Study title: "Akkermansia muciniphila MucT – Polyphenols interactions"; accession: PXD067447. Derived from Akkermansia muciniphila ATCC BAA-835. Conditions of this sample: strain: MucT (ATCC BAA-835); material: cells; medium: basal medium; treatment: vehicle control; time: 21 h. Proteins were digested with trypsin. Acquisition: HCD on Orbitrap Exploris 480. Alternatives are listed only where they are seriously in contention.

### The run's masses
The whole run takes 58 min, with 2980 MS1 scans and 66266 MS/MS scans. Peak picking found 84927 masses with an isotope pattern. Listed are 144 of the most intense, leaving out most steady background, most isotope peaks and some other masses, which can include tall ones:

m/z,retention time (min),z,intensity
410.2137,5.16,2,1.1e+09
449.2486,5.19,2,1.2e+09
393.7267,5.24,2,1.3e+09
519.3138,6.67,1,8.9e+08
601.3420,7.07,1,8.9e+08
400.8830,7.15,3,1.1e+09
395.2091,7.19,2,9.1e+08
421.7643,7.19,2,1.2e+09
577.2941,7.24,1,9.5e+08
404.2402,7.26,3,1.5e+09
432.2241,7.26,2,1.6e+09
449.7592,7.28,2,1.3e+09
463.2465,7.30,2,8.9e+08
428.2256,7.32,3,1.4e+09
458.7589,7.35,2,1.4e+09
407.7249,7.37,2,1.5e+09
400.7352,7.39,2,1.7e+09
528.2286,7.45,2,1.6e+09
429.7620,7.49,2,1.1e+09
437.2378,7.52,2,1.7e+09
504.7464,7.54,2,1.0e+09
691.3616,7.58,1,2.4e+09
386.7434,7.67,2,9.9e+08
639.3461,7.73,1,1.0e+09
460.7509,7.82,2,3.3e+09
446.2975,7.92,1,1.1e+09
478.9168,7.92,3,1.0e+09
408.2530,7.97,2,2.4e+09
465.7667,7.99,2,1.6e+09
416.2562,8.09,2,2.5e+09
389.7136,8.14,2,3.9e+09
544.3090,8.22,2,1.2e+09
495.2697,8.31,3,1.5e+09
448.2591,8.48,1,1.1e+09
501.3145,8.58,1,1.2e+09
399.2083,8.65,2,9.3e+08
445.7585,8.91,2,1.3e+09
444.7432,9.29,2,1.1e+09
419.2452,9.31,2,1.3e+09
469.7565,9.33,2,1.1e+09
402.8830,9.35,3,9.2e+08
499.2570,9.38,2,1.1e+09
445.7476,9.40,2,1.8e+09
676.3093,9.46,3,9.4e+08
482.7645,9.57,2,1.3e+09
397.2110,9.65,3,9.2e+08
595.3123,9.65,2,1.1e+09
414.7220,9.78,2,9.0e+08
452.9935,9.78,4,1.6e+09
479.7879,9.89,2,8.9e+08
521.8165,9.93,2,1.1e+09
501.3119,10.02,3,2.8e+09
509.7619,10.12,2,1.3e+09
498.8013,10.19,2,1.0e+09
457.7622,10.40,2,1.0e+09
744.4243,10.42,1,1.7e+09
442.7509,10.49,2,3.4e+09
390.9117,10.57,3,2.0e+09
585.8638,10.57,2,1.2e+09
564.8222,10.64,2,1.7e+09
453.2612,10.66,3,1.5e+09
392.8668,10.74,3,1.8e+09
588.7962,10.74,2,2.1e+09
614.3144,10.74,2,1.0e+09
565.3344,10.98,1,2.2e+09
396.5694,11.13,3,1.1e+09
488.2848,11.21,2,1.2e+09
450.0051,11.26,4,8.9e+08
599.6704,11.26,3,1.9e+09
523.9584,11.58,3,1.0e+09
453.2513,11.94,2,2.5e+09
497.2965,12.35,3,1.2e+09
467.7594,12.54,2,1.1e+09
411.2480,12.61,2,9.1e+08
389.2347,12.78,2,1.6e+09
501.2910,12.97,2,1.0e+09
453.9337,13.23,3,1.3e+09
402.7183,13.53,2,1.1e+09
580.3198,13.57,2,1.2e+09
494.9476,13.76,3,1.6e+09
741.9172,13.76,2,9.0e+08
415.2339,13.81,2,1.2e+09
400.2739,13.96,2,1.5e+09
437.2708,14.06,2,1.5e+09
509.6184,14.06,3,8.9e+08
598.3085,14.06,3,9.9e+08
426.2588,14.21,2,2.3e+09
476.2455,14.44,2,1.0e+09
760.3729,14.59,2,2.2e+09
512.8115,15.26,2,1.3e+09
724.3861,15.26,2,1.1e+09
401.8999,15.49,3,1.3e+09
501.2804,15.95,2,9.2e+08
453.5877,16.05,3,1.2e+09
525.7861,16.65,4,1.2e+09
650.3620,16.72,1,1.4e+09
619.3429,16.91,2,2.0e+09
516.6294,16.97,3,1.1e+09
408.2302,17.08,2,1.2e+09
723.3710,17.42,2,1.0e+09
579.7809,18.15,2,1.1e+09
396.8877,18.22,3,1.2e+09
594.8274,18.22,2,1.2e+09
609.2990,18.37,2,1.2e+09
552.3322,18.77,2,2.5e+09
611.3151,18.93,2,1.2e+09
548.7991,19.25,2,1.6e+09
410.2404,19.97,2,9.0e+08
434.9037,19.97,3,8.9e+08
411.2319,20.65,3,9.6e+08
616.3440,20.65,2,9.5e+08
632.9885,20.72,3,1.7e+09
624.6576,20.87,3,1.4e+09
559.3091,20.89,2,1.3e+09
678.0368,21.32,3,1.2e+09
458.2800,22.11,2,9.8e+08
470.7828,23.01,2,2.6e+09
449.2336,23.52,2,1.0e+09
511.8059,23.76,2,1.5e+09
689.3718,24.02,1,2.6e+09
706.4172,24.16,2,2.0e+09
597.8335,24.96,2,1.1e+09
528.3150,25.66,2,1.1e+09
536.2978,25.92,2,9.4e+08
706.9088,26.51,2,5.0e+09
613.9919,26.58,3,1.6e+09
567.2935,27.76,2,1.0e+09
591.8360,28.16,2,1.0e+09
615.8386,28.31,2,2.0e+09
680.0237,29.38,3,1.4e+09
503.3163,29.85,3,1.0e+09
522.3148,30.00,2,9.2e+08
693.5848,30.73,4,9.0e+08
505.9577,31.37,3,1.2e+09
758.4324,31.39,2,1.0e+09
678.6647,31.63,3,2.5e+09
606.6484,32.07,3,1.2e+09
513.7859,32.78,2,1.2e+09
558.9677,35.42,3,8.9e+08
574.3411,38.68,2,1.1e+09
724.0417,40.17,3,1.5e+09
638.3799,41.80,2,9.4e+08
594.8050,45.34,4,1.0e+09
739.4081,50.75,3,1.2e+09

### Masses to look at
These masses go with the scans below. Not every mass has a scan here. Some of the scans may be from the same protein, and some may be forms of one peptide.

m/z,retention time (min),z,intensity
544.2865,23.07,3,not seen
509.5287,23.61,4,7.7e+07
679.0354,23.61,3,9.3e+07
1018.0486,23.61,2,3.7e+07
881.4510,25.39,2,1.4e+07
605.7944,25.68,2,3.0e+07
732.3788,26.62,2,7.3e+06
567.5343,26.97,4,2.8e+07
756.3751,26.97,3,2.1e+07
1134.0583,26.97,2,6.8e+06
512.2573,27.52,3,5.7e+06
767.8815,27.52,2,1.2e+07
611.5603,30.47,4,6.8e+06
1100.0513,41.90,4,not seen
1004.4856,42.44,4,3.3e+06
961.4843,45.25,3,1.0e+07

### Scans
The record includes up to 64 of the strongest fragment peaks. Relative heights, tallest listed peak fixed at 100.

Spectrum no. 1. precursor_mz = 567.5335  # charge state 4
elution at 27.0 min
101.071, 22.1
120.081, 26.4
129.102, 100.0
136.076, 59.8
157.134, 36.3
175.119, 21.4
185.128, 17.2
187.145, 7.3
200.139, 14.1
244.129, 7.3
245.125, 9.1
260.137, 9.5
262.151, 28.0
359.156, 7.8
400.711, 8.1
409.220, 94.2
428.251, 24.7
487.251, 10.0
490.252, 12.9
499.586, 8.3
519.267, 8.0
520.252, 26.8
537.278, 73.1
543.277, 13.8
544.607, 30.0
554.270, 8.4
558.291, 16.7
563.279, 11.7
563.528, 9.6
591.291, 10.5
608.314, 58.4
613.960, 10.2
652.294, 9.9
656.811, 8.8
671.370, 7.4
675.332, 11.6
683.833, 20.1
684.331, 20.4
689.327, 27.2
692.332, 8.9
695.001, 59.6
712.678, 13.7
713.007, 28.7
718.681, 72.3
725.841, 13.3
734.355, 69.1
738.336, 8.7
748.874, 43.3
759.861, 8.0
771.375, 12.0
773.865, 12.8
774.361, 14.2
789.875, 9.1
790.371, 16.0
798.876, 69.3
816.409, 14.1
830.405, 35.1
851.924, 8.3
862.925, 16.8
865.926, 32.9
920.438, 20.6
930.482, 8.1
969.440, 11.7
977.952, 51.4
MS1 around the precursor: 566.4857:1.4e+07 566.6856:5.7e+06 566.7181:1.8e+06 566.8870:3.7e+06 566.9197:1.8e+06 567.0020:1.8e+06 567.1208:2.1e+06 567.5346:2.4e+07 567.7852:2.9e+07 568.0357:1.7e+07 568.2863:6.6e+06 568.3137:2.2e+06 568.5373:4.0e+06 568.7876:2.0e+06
Matched peaks: 175.119 y1, 262.151 y2, 409.220 y3, 537.278 y4, 608.314 y5, 771.375 y6, 683.833 y10^2, 734.355 y11^2, 798.876 y12^2, 862.925 y13^2, 920.438 y14^2, 613.960 y14^3, 977.952 y15^2, 695.001 y16^3, 718.681 y17^3, 185.128 b2, 428.251 b4, 543.277 b5, 671.370 b6, 400.711 b7^2, 675.332 b11^2, 748.874 b12^2, 499.586 b12^3, 830.405 b13^2, 865.926 b14^2, 245.125 y2-17, 519.267 y4-18, 520.252 y4-17, 260.137 y4-18^2, 591.291 y5-17, 725.841 y11-17^2, 789.875 y12-18^2, 969.440 y15-17^2, 157.134 a2, 563.279 precursor-17^4, 200.139 int AK, 244.129 int KD, 359.156 int KDD, 487.251 int KDDK, 101.071 imm(Q), 120.081 imm(F), 136.076 imm(Y), 563.528 precursor-17^4 isotope, 684.331 y10^2 isotope, 790.371 y12-18^2 isotope
Likeliest peptide: LAKDDKETYREFYAQFSR
Confidence: 0.99
Protein: Chaperone protein HtpG (htpG, B2UP42)

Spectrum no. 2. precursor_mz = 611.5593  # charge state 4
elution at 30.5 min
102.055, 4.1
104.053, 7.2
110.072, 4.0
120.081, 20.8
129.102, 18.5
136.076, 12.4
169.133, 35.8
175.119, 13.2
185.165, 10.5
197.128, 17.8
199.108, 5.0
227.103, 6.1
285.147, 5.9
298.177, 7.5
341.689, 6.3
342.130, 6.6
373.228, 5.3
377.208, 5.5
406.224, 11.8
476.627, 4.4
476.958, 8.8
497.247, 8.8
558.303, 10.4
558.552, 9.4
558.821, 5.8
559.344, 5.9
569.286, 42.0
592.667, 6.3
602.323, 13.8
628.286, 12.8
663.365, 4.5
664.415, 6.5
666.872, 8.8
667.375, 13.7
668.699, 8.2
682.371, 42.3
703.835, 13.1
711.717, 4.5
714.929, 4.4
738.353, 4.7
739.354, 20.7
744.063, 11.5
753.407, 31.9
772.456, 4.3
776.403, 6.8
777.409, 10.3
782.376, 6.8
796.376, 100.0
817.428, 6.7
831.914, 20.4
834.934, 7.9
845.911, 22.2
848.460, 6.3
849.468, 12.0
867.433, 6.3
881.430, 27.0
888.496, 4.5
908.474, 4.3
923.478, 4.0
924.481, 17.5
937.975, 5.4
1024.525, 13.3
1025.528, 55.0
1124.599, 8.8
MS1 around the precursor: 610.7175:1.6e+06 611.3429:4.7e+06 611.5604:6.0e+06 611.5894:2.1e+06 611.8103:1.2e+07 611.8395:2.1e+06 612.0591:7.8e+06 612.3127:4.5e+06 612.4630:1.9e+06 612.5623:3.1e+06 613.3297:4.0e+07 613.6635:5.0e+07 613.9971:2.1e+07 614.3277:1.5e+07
Matched peaks: 175.119 y1, 406.224 y3, 569.286 y4, 285.147 y4^2, 682.371 y5, 341.689 y5^2, 753.407 y6, 377.208 y6^2, 834.934 y15^2, 908.474 y16^2, 497.247 b4, 628.286 b5, 703.835 b12^2, 739.354 b13^2, 796.376 b14^2, 845.911 b15^2, 881.430 b16^2, 937.975 b17^2, 199.108 int PE-28, 227.103 int PE, 102.055 imm(E), 104.053 imm(M), 120.081 imm(F), 136.076 imm(Y)
Likeliest peptide: RNPEMFGFGRVDANVALYCKR
Confidence: 0.99
Protein: Chaperone protein HtpG (htpG, B2UP42)

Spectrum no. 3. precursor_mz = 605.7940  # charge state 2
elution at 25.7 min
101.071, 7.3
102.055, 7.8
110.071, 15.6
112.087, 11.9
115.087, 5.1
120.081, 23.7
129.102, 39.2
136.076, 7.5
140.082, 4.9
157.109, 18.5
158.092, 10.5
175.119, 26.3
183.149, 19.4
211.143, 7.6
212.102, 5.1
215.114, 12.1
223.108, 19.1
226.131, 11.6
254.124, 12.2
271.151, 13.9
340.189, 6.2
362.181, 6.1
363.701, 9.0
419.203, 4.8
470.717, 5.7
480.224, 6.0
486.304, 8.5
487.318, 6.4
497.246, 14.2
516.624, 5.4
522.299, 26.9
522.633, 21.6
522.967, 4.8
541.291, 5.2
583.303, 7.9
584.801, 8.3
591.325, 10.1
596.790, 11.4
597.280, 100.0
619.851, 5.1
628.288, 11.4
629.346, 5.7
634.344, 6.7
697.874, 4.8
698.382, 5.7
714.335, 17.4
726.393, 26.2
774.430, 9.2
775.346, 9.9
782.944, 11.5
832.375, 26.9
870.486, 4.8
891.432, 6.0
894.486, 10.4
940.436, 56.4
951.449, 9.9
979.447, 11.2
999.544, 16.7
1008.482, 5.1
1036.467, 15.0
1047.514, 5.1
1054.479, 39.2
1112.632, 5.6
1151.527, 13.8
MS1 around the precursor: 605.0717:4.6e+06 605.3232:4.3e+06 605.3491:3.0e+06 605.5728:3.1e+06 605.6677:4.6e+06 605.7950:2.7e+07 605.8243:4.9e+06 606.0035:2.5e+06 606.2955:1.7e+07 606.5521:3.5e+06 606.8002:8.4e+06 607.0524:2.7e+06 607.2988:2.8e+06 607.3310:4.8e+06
Relative to scan 2, the neutral mass is about 1232.63 Da lighter. Shared peaks include scan 2's b4, b5 and y1.
Matched peaks: 175.119 y1, 583.303 y5, 714.335 y6, 940.436 y8, 470.717 y8^2, 1054.479 y9, 271.151 b2, 497.246 b4, 628.288 b5, 832.375 b7, 979.447 b8, 1036.467 b9, 157.109 y1-18, 158.092 y1-17, 215.114 y2-17, 362.181 y3-17, 419.203 y4-17, 254.124 b2-17, 480.224 b4-17, 951.449 a8, 596.790 precursor-18^2, 597.280 precursor-17^2, 212.102 int NP, 102.055 imm(E), 112.087 imm(R-17), 120.081 imm(F)
Likeliest peptide: RNPEMFGFGR
Confidence: 0.99
Protein: Chaperone protein HtpG (htpG, B2UP42)

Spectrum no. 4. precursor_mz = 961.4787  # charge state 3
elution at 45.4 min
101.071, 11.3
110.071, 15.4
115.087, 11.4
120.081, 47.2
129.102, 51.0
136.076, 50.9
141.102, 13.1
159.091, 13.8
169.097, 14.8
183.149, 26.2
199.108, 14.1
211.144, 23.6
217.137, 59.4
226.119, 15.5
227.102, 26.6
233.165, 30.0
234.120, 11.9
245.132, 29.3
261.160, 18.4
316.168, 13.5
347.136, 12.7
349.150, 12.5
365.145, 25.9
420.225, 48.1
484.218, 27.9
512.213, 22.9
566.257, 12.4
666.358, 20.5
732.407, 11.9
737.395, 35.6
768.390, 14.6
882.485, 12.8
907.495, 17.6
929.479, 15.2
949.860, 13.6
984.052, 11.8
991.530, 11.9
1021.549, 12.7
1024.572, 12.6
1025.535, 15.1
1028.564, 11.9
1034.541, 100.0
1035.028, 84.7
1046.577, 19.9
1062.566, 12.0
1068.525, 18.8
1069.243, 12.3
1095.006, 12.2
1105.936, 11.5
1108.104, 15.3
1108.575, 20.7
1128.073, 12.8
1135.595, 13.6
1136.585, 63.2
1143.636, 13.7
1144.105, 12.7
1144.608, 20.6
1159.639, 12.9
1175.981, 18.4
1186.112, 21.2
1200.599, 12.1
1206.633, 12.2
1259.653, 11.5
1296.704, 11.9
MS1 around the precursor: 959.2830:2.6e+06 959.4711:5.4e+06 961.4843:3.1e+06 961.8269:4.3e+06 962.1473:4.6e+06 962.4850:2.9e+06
Matched peaks: 420.225 y3, 732.407 y6, 1046.577 y9, 1159.639 y10, 1296.704 y11, 929.479 y16^2, 1034.541 y18^2, 1136.585 y20^2, 1186.112 y21^2, 1259.653 y22^2, 365.145 b3, 512.213 b4, 129.102 y1-18, 1028.564 y9-18, 1025.535 y18-18^2, 1128.073 y20-17^2, 347.136 b3-18, 484.218 a4, 349.150 int SNF, 101.071 imm(Q), 110.071 imm(H), 120.081 imm(F), 136.076 imm(Y), 159.091 imm(W)
Likeliest peptide: YSNFVGFPLNFNGEHINTVQAIWSK
Confidence: 0.45
Other candidates: YSNFVGFPINFNGEHINTVQAIWSK (confidence 0.45)
Protein: Chaperone protein HtpG (htpG, B2UP42)
Likely co-fragmented peptide: MIAPIIDQLSTELAGKIKVGKVDVDANNGLAATYGVR (4+, m/z 961.03): 245.132 b2, 316.168 b3, 666.358 y6, 737.395 y7, 1021.549 y10, 1135.595 y11, 1206.633 y12

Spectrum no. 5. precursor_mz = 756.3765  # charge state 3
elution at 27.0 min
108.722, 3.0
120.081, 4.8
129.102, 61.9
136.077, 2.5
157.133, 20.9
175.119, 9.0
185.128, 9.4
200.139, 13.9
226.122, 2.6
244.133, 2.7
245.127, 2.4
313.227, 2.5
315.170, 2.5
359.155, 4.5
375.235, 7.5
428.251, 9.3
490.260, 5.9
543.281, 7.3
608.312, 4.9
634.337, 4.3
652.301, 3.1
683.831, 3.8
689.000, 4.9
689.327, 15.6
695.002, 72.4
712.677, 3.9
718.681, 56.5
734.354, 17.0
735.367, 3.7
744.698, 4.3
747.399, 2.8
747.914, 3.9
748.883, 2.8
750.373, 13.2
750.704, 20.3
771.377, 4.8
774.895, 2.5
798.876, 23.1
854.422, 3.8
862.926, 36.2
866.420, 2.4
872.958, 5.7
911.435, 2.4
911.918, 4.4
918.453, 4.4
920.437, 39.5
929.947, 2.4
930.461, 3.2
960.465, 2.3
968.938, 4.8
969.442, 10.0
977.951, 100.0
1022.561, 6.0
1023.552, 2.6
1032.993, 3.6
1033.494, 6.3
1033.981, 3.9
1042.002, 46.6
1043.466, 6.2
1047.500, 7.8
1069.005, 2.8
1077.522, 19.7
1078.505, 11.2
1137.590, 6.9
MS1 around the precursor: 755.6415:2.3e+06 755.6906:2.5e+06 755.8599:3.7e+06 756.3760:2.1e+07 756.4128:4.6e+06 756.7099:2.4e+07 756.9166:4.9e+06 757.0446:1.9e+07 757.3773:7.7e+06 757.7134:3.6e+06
Same neutral mass as scan 1, in a different charge state and at about the same time. The peaks in common include that scan's y10^2, y11^2, y12^2, y13^2, y14^2, y15^2, y16^3 and y17^3.
Matched peaks: 175.119 y1, 608.312 y5, 771.377 y6, 918.453 y7, 1047.500 y8, 683.831 y10^2, 734.354 y11^2, 798.876 y12^2, 862.926 y13^2, 920.437 y14^2, 977.951 y15^2, 652.301 y15^3, 1042.002 y16^2, 695.002 y16^3, 1077.522 y17^2, 718.681 y17^3, 185.128 b2, 313.227 b3, 428.251 b4, 543.281 b5, 748.883 b12^2, 929.947 b15^2, 245.127 y2-17, 854.422 y13-17^2, 911.435 y14-18^2, 911.918 y14-17^2, 968.938 y15-18^2, 969.442 y15-17^2, 1032.993 y16-18^2, 1033.494 y16-17^2, 1069.005 y17-17^2, 157.133 a2, 750.373 precursor-18^3, 750.704 precursor-17^3, 200.139 int AK, 359.155 int KDD, 120.081 imm(F), 136.077 imm(Y)
Likeliest peptide: LAKDDKETYREFYAQFSR
Confidence: 0.99
Protein: Chaperone protein HtpG (htpG, B2UP42)

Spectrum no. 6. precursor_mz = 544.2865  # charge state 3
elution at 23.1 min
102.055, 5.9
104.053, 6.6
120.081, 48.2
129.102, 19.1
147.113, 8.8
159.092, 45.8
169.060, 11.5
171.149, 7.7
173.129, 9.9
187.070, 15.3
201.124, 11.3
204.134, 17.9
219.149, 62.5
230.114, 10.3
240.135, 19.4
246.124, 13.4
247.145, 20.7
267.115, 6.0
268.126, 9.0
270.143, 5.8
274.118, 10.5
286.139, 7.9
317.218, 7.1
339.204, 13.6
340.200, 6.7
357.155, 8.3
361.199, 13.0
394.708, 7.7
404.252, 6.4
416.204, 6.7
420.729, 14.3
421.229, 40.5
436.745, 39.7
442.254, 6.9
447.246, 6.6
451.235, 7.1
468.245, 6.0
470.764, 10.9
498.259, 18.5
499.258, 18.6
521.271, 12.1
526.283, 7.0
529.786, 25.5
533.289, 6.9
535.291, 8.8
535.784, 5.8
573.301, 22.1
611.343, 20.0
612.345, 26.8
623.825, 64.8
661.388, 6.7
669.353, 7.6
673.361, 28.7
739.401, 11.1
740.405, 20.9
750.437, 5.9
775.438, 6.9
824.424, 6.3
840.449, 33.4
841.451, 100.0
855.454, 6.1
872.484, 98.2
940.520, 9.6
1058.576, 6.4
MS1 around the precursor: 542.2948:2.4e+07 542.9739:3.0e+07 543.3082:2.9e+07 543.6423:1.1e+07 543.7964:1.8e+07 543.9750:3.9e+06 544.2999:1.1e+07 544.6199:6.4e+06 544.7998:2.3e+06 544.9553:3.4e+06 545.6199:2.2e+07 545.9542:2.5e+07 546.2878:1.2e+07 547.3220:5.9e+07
Matched peaks: 147.113 y1, 204.134 y2, 317.218 y3, 404.252 y4, 533.289 y5, 661.388 y6, 775.438 y7, 872.484 y8, 436.745 y8^2, 529.786 y9^2, 573.301 y10^2, 623.825 y11^2, 673.361 y12^2, 187.070 b2, 286.139 b3, 129.102 y1-18, 855.454 y8-17, 521.271 y9-17^2, 169.060 b2-18, 268.126 b3-18, 468.245 b5-18, 102.055 a1, 173.129 int VT-28, 201.124 int VT, 246.124 int SW-28, 274.118 int SW, 340.200 int PNK, 669.353 int PNKESL, 159.092 imm(W)
Likeliest peptide: EGVVTSWPNKESLGK
Confidence: 0.99
Protein: Chaperone protein HtpG (htpG, B2UP42)
Likely co-fragmented peptide: FVTQLHRW (2+, m/z 543.80): 247.145 b2, 361.199 y2, 498.259 y3, 611.343 y4, 739.401 y5, 840.449 y6

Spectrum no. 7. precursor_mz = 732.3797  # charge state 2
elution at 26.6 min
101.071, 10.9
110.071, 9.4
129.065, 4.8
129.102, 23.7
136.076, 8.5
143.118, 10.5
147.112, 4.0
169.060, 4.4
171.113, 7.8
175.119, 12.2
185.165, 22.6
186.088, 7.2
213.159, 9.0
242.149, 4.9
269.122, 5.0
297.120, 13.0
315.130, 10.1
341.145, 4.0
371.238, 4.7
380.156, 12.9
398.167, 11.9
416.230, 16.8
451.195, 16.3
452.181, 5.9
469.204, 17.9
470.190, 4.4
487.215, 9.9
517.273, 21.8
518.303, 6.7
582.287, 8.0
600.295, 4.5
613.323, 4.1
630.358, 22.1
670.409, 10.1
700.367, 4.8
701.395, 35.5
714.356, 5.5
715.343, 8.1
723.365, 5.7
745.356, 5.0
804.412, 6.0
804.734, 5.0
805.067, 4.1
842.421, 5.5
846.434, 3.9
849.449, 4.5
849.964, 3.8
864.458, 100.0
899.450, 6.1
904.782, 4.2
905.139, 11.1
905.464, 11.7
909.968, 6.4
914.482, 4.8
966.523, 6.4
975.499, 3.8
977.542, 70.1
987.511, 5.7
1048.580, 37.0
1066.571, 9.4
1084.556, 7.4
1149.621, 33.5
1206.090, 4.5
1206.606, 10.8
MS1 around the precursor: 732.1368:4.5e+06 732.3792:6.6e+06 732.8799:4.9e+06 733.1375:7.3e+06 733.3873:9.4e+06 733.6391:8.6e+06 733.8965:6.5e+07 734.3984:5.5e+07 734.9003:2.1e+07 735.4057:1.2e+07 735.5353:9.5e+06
Matched peaks: 175.119 y1, 416.230 y4, 517.273 y5, 630.358 y6, 701.395 y7, 864.458 y8, 977.542 y9, 1048.580 y10, 1149.621 y11, 315.130 b3, 487.215 b5, 600.295 b6, 169.060 b2-18, 297.120 b3-18, 398.167 b4-18, 469.204 b5-18, 470.190 b5-17, 582.287 b6-18, 745.356 b7-18, 186.088 int GQ, 101.071 imm(Q), 136.076 imm(Y)
Likeliest peptide: EGQTAIYALTGPSR
Confidence: 0.99
Protein: Chaperone protein HtpG (htpG, B2UP42)

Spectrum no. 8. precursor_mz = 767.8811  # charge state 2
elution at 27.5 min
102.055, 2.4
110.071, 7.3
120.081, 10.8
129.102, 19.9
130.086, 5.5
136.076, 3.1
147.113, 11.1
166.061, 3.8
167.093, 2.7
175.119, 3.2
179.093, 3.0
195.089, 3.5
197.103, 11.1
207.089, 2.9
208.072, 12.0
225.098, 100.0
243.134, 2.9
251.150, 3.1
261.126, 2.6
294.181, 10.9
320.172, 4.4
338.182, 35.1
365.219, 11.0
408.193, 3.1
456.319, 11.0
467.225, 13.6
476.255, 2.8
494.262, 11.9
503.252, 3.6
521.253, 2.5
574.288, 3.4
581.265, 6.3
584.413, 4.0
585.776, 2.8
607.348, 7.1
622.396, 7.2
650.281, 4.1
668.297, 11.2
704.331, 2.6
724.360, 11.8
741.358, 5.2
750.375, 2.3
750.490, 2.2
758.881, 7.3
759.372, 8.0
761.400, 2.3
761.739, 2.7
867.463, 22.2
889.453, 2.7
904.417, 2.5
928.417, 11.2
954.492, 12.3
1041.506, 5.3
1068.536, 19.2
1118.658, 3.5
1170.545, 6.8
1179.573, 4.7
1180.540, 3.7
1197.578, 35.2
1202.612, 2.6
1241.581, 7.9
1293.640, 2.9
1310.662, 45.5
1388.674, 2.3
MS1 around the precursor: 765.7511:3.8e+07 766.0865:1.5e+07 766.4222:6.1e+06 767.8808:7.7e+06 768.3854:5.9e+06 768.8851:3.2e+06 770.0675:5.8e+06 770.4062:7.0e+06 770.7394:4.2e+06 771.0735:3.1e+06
Matched peaks: 147.113 y1, 294.181 y2, 365.219 y3, 494.262 y4, 607.348 y5, 867.463 y7, 954.492 y8, 1068.536 y9, 1197.578 y10, 1310.662 y11, 724.360 y12^2, 225.098 b2, 338.182 b3, 467.225 b4, 581.265 b5, 668.297 b6, 928.417 b8, 1041.506 b9, 521.253 b9^2, 1170.545 b10, 585.776 b10^2, 1241.581 b11, 129.102 y1-18, 130.086 y1-17, 476.255 y4-18, 1179.573 y10-18, 1293.640 y11-17, 207.089 b2-18, 320.172 b3-18, 197.103 a2, 758.881 precursor-18^2, 759.372 precursor-17^2, 243.134 int LE, 251.150 int HL, 503.252 int PYLE, 574.288 int PYLEA, 102.055 imm(E), 110.071 imm(H), 120.081 imm(F), 136.076 imm(Y)
Likeliest peptide: SHLENSPYLEAFK
Confidence: 0.99
Protein: Chaperone protein HtpG (htpG, B2UP42)

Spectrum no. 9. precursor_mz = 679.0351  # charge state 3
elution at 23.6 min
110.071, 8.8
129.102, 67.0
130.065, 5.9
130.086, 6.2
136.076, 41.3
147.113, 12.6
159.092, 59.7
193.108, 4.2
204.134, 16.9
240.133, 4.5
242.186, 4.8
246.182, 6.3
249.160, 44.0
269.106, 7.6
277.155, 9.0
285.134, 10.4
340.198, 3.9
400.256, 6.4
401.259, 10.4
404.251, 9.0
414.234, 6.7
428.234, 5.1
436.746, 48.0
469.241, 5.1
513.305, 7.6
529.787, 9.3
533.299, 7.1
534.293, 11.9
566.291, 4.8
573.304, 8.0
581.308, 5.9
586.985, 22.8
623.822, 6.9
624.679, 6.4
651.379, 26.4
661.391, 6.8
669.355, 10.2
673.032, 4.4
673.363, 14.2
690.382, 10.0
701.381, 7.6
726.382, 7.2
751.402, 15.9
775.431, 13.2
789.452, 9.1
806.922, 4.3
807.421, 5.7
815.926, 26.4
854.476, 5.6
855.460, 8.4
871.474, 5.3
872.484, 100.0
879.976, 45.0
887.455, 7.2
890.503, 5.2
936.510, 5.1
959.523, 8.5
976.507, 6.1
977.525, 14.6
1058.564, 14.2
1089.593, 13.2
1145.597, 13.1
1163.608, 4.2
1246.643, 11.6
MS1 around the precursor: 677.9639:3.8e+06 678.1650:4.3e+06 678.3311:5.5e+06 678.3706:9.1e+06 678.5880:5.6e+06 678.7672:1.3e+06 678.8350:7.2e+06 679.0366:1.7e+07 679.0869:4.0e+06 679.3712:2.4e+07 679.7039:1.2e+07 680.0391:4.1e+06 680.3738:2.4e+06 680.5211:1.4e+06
Compared with scan 6, this peptide measures about 404.25 Da heavier. Shared peaks include that scan's y6, y7, y8, y8^2, y9^2, y10^2, y11^2 and y12^2. Shifted by that mass: that scan's b3 to 690.382 (b6 here).
Matched peaks: 147.113 y1, 204.134 y2, 404.251 y4, 533.299 y5, 661.391 y6, 775.431 y7, 872.484 y8, 436.746 y8^2, 1058.564 y9, 529.787 y9^2, 1145.597 y10, 573.304 y10^2, 1246.643 y11, 623.822 y11^2, 673.363 y12^2, 751.402 y14^2, 815.926 y15^2, 879.976 y16^2, 586.985 y16^3, 936.510 y17^2, 624.679 y17^3, 277.155 b2, 534.293 b4, 690.382 b6, 789.452 b7, 890.503 b8, 977.525 b9, 1163.608 b10, 129.102 y1-18, 130.086 y1-17, 854.476 y8-18, 855.460 y8-17, 428.234 y8-17^2, 806.922 y15-18^2, 959.523 b9-18, 807.421 b14-18^2, 249.160 a2, 673.032 precursor-18^3, 242.186 int LK, 340.198 int PNK, 414.234 int KEGV, 469.241 int PNKE, 669.355 int PNKESL, 136.076 imm(Y), 159.092 imm(W)
Likeliest peptide: YLKEGVVTSWPNKESLGK
Confidence: 0.99
Protein: Chaperone protein HtpG (htpG, B2UP42)

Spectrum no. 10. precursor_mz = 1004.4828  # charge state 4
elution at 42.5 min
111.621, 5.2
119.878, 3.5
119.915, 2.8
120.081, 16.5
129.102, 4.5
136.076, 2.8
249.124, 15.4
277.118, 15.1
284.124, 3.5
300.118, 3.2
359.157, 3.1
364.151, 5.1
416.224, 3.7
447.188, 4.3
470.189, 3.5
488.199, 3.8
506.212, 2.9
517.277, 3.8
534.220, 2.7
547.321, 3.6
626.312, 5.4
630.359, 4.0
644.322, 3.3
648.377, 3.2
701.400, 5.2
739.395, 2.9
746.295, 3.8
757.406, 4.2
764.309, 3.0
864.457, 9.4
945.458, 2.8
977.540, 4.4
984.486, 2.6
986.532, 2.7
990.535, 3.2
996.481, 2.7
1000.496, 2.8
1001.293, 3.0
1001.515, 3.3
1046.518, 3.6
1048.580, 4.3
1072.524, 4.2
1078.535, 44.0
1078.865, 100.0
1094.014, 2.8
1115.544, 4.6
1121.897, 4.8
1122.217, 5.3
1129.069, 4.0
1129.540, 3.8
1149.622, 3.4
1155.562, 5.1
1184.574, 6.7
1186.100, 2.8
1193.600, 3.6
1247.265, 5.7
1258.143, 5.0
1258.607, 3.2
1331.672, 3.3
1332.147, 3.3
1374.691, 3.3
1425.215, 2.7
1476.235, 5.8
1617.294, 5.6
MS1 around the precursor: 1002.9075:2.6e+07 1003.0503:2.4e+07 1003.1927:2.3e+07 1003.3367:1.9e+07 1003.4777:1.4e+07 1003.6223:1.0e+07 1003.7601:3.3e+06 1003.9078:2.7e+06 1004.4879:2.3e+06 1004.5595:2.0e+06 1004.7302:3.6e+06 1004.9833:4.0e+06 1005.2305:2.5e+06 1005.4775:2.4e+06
Compared with scan 7, the neutral mass is about 2551.16 Da heavier. Shared peaks include that scan's y4, y5, y6, y7, y8, y9, y10 and y11.
Matched peaks: 416.224 y4, 517.277 y5, 630.359 y6, 701.400 y7, 864.457 y8, 977.540 y9, 1048.580 y10, 1149.622 y11, 990.535 y18^2, 1374.691 y24^2, 1425.215 y25^2, 1617.294 y29^2, 1078.535 y29^3, 277.118 b2, 364.151 b3, 447.188 b4-18, 534.220 b5-18, 764.309 b7-18, 249.124 a2, 284.124 int EPG, 120.081 imm(F), 136.076 imm(Y), 1078.865 y29^3 isotope
Likeliest peptide: FESTSTEPGETTSFEEYLTRMKEGQTAIYALTGPSR
Confidence: 0.90
Protein: Chaperone protein HtpG (htpG, B2UP42)

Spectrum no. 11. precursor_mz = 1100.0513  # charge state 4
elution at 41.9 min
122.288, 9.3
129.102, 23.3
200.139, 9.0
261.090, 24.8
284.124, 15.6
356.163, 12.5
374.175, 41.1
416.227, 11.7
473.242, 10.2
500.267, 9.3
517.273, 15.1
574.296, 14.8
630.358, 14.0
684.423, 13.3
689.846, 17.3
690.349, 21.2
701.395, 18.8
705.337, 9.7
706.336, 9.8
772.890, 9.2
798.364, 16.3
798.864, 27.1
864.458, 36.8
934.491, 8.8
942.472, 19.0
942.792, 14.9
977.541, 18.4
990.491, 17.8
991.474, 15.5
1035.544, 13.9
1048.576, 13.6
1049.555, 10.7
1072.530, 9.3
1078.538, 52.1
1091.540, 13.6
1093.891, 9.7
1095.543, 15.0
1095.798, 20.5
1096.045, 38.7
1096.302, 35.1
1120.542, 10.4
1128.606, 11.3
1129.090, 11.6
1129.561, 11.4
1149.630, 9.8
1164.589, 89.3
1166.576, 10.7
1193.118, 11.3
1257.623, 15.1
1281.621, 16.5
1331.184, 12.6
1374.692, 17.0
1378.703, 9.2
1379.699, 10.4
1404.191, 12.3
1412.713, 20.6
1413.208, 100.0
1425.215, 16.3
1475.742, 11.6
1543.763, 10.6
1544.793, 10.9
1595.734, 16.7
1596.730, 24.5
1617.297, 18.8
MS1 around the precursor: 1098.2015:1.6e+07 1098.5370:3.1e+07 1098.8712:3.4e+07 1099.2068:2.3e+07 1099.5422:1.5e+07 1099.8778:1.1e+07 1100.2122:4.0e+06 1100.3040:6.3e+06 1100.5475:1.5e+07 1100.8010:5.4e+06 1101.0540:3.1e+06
Compared with scan 10, this peptide measures about 382.27 Da heavier. The peaks in common include scan 10's y8, y9, y10, y11, y24^2, y25^2, y29^2 and y29^3.
Matched peaks: 416.227 y4, 517.273 y5, 630.358 y6, 701.395 y7, 864.458 y8, 977.541 y9, 1048.576 y10, 1149.630 y11, 1128.606 y20^2, 1193.118 y21^2, 1257.623 y22^2, 1331.184 y23^2, 1374.692 y24^2, 1425.215 y25^2, 1475.742 y26^2, 1617.297 y29^2, 1078.538 y29^3, 934.491 b8, 1035.544 b9, 1164.589 b10, 942.472 b17^2, 574.296 b10-17^2, 1095.543 precursor-18^4, 1095.798 precursor-17^4, 284.124 int EPG, 1096.045 precursor-17^4 isotope, 1096.302 precursor-17^4 2nd isotope
Likeliest peptide: LLRFESTSTEPGETTSFEEYLTRMKEGQTAIYALTGPSR
Confidence: 0.90
Protein: Chaperone protein HtpG (htpG, B2UP42)

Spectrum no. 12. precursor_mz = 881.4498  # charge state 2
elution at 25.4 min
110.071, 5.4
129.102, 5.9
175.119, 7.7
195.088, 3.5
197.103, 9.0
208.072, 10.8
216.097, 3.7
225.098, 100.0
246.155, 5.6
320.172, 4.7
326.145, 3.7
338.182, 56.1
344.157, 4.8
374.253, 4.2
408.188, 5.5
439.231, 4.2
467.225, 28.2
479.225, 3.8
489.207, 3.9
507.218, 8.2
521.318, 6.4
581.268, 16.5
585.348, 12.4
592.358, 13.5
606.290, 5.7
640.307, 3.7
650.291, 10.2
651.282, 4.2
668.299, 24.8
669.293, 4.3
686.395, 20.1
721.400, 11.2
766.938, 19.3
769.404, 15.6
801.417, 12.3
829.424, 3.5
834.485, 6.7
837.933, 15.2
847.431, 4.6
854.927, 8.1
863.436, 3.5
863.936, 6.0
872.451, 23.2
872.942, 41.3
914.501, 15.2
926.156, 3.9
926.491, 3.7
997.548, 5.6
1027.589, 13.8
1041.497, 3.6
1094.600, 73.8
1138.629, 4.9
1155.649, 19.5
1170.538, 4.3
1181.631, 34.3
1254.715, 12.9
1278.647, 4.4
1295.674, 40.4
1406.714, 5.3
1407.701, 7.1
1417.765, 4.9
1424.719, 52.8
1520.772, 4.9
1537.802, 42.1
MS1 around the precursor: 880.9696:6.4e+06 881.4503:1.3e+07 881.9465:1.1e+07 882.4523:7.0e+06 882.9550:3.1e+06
Compared with scan 8, the neutral mass is about 227.14 Da heavier. Recurring here: that scan's b2, b3, b4, b5, b6, b9 and b10. Shifted by that mass: that scan's y1 to 374.253 (y3 here), y2 to 521.318 (y4 here), y3 to 592.358 (y5 here), y4 to 721.400 (y6 here), y5 to 834.485 (y7 here).
Matched peaks: 175.119 y1, 246.155 y2, 374.253 y3, 521.318 y4, 592.358 y5, 721.400 y6, 834.485 y7, 997.548 y8, 1094.600 y9, 1181.631 y10, 1295.674 y11, 1424.719 y12, 1537.802 y13, 769.404 y13^2, 837.933 y14^2, 225.098 b2, 338.182 b3, 467.225 b4, 581.268 b5, 668.299 b6, 1041.497 b9, 1170.538 b10, 1278.647 y11-17, 1406.714 y12-18, 1407.701 y12-17, 1520.772 y13-17, 829.424 y14-17^2, 320.172 b3-18, 650.291 b6-18, 197.103 a2, 439.231 a4, 640.307 a6, 872.451 precursor-18^2, 872.942 precursor-17^2, 110.071 imm(H)
Likeliest peptide: SHLENSPYLEAFKAR
Confidence: 0.99
Protein: Chaperone protein HtpG (htpG, B2UP42)
Likely co-fragmented peptide: AGSQYVQLLDTPANRK (2+, m/z 880.97): 216.097 b3, 344.157 b4, 507.218 b5, 585.348 y5, 606.290 b6, 686.395 y6, 801.417 y7, 847.431 b8, 914.501 y8, 1027.589 y9, 1155.649 y10, 1254.715 y11

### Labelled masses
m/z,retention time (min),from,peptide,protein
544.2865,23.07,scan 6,EGVVTSWPNKESLGK,htpG
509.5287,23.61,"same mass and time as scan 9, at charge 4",YLKEGVVTSWPNKESLGK,htpG
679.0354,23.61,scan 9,YLKEGVVTSWPNKESLGK,htpG
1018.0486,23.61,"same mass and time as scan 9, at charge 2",YLKEGVVTSWPNKESLGK,htpG
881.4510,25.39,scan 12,SHLENSPYLEAFKAR,htpG
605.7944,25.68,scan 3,RNPEMFGFGR,htpG
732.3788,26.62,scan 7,EGQTAIYALTGPSR,htpG
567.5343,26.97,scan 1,LAKDDKETYREFYAQFSR,htpG
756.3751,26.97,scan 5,LAKDDKETYREFYAQFSR,htpG
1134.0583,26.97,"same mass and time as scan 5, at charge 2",LAKDDKETYREFYAQFSR,htpG
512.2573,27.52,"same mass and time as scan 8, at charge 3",SHLENSPYLEAFK,htpG
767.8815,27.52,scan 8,SHLENSPYLEAFK,htpG
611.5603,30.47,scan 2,RNPEMFGFGRVDANVALYCKR,htpG
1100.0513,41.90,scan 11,LLRFESTSTEPGETTSFEEYLTRMKEGQTAIYALTGPSR,htpG
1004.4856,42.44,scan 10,FESTSTEPGETTSFEEYLTRMKEGQTAIYALTGPSR,htpG
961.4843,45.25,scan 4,YSNFVGFPLNFNGEHINTVQAIWSK (I or L uncertain),htpG

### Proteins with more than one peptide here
- Scans 1, 2, 3, 4, 5, 6, 7, 8, 9, 10, 11 and 12: 11 peptides of Chaperone protein HtpG (htpG, B2UP42). These scans cover residues 199-223, 270-290 and 350-439 of its 613 residues.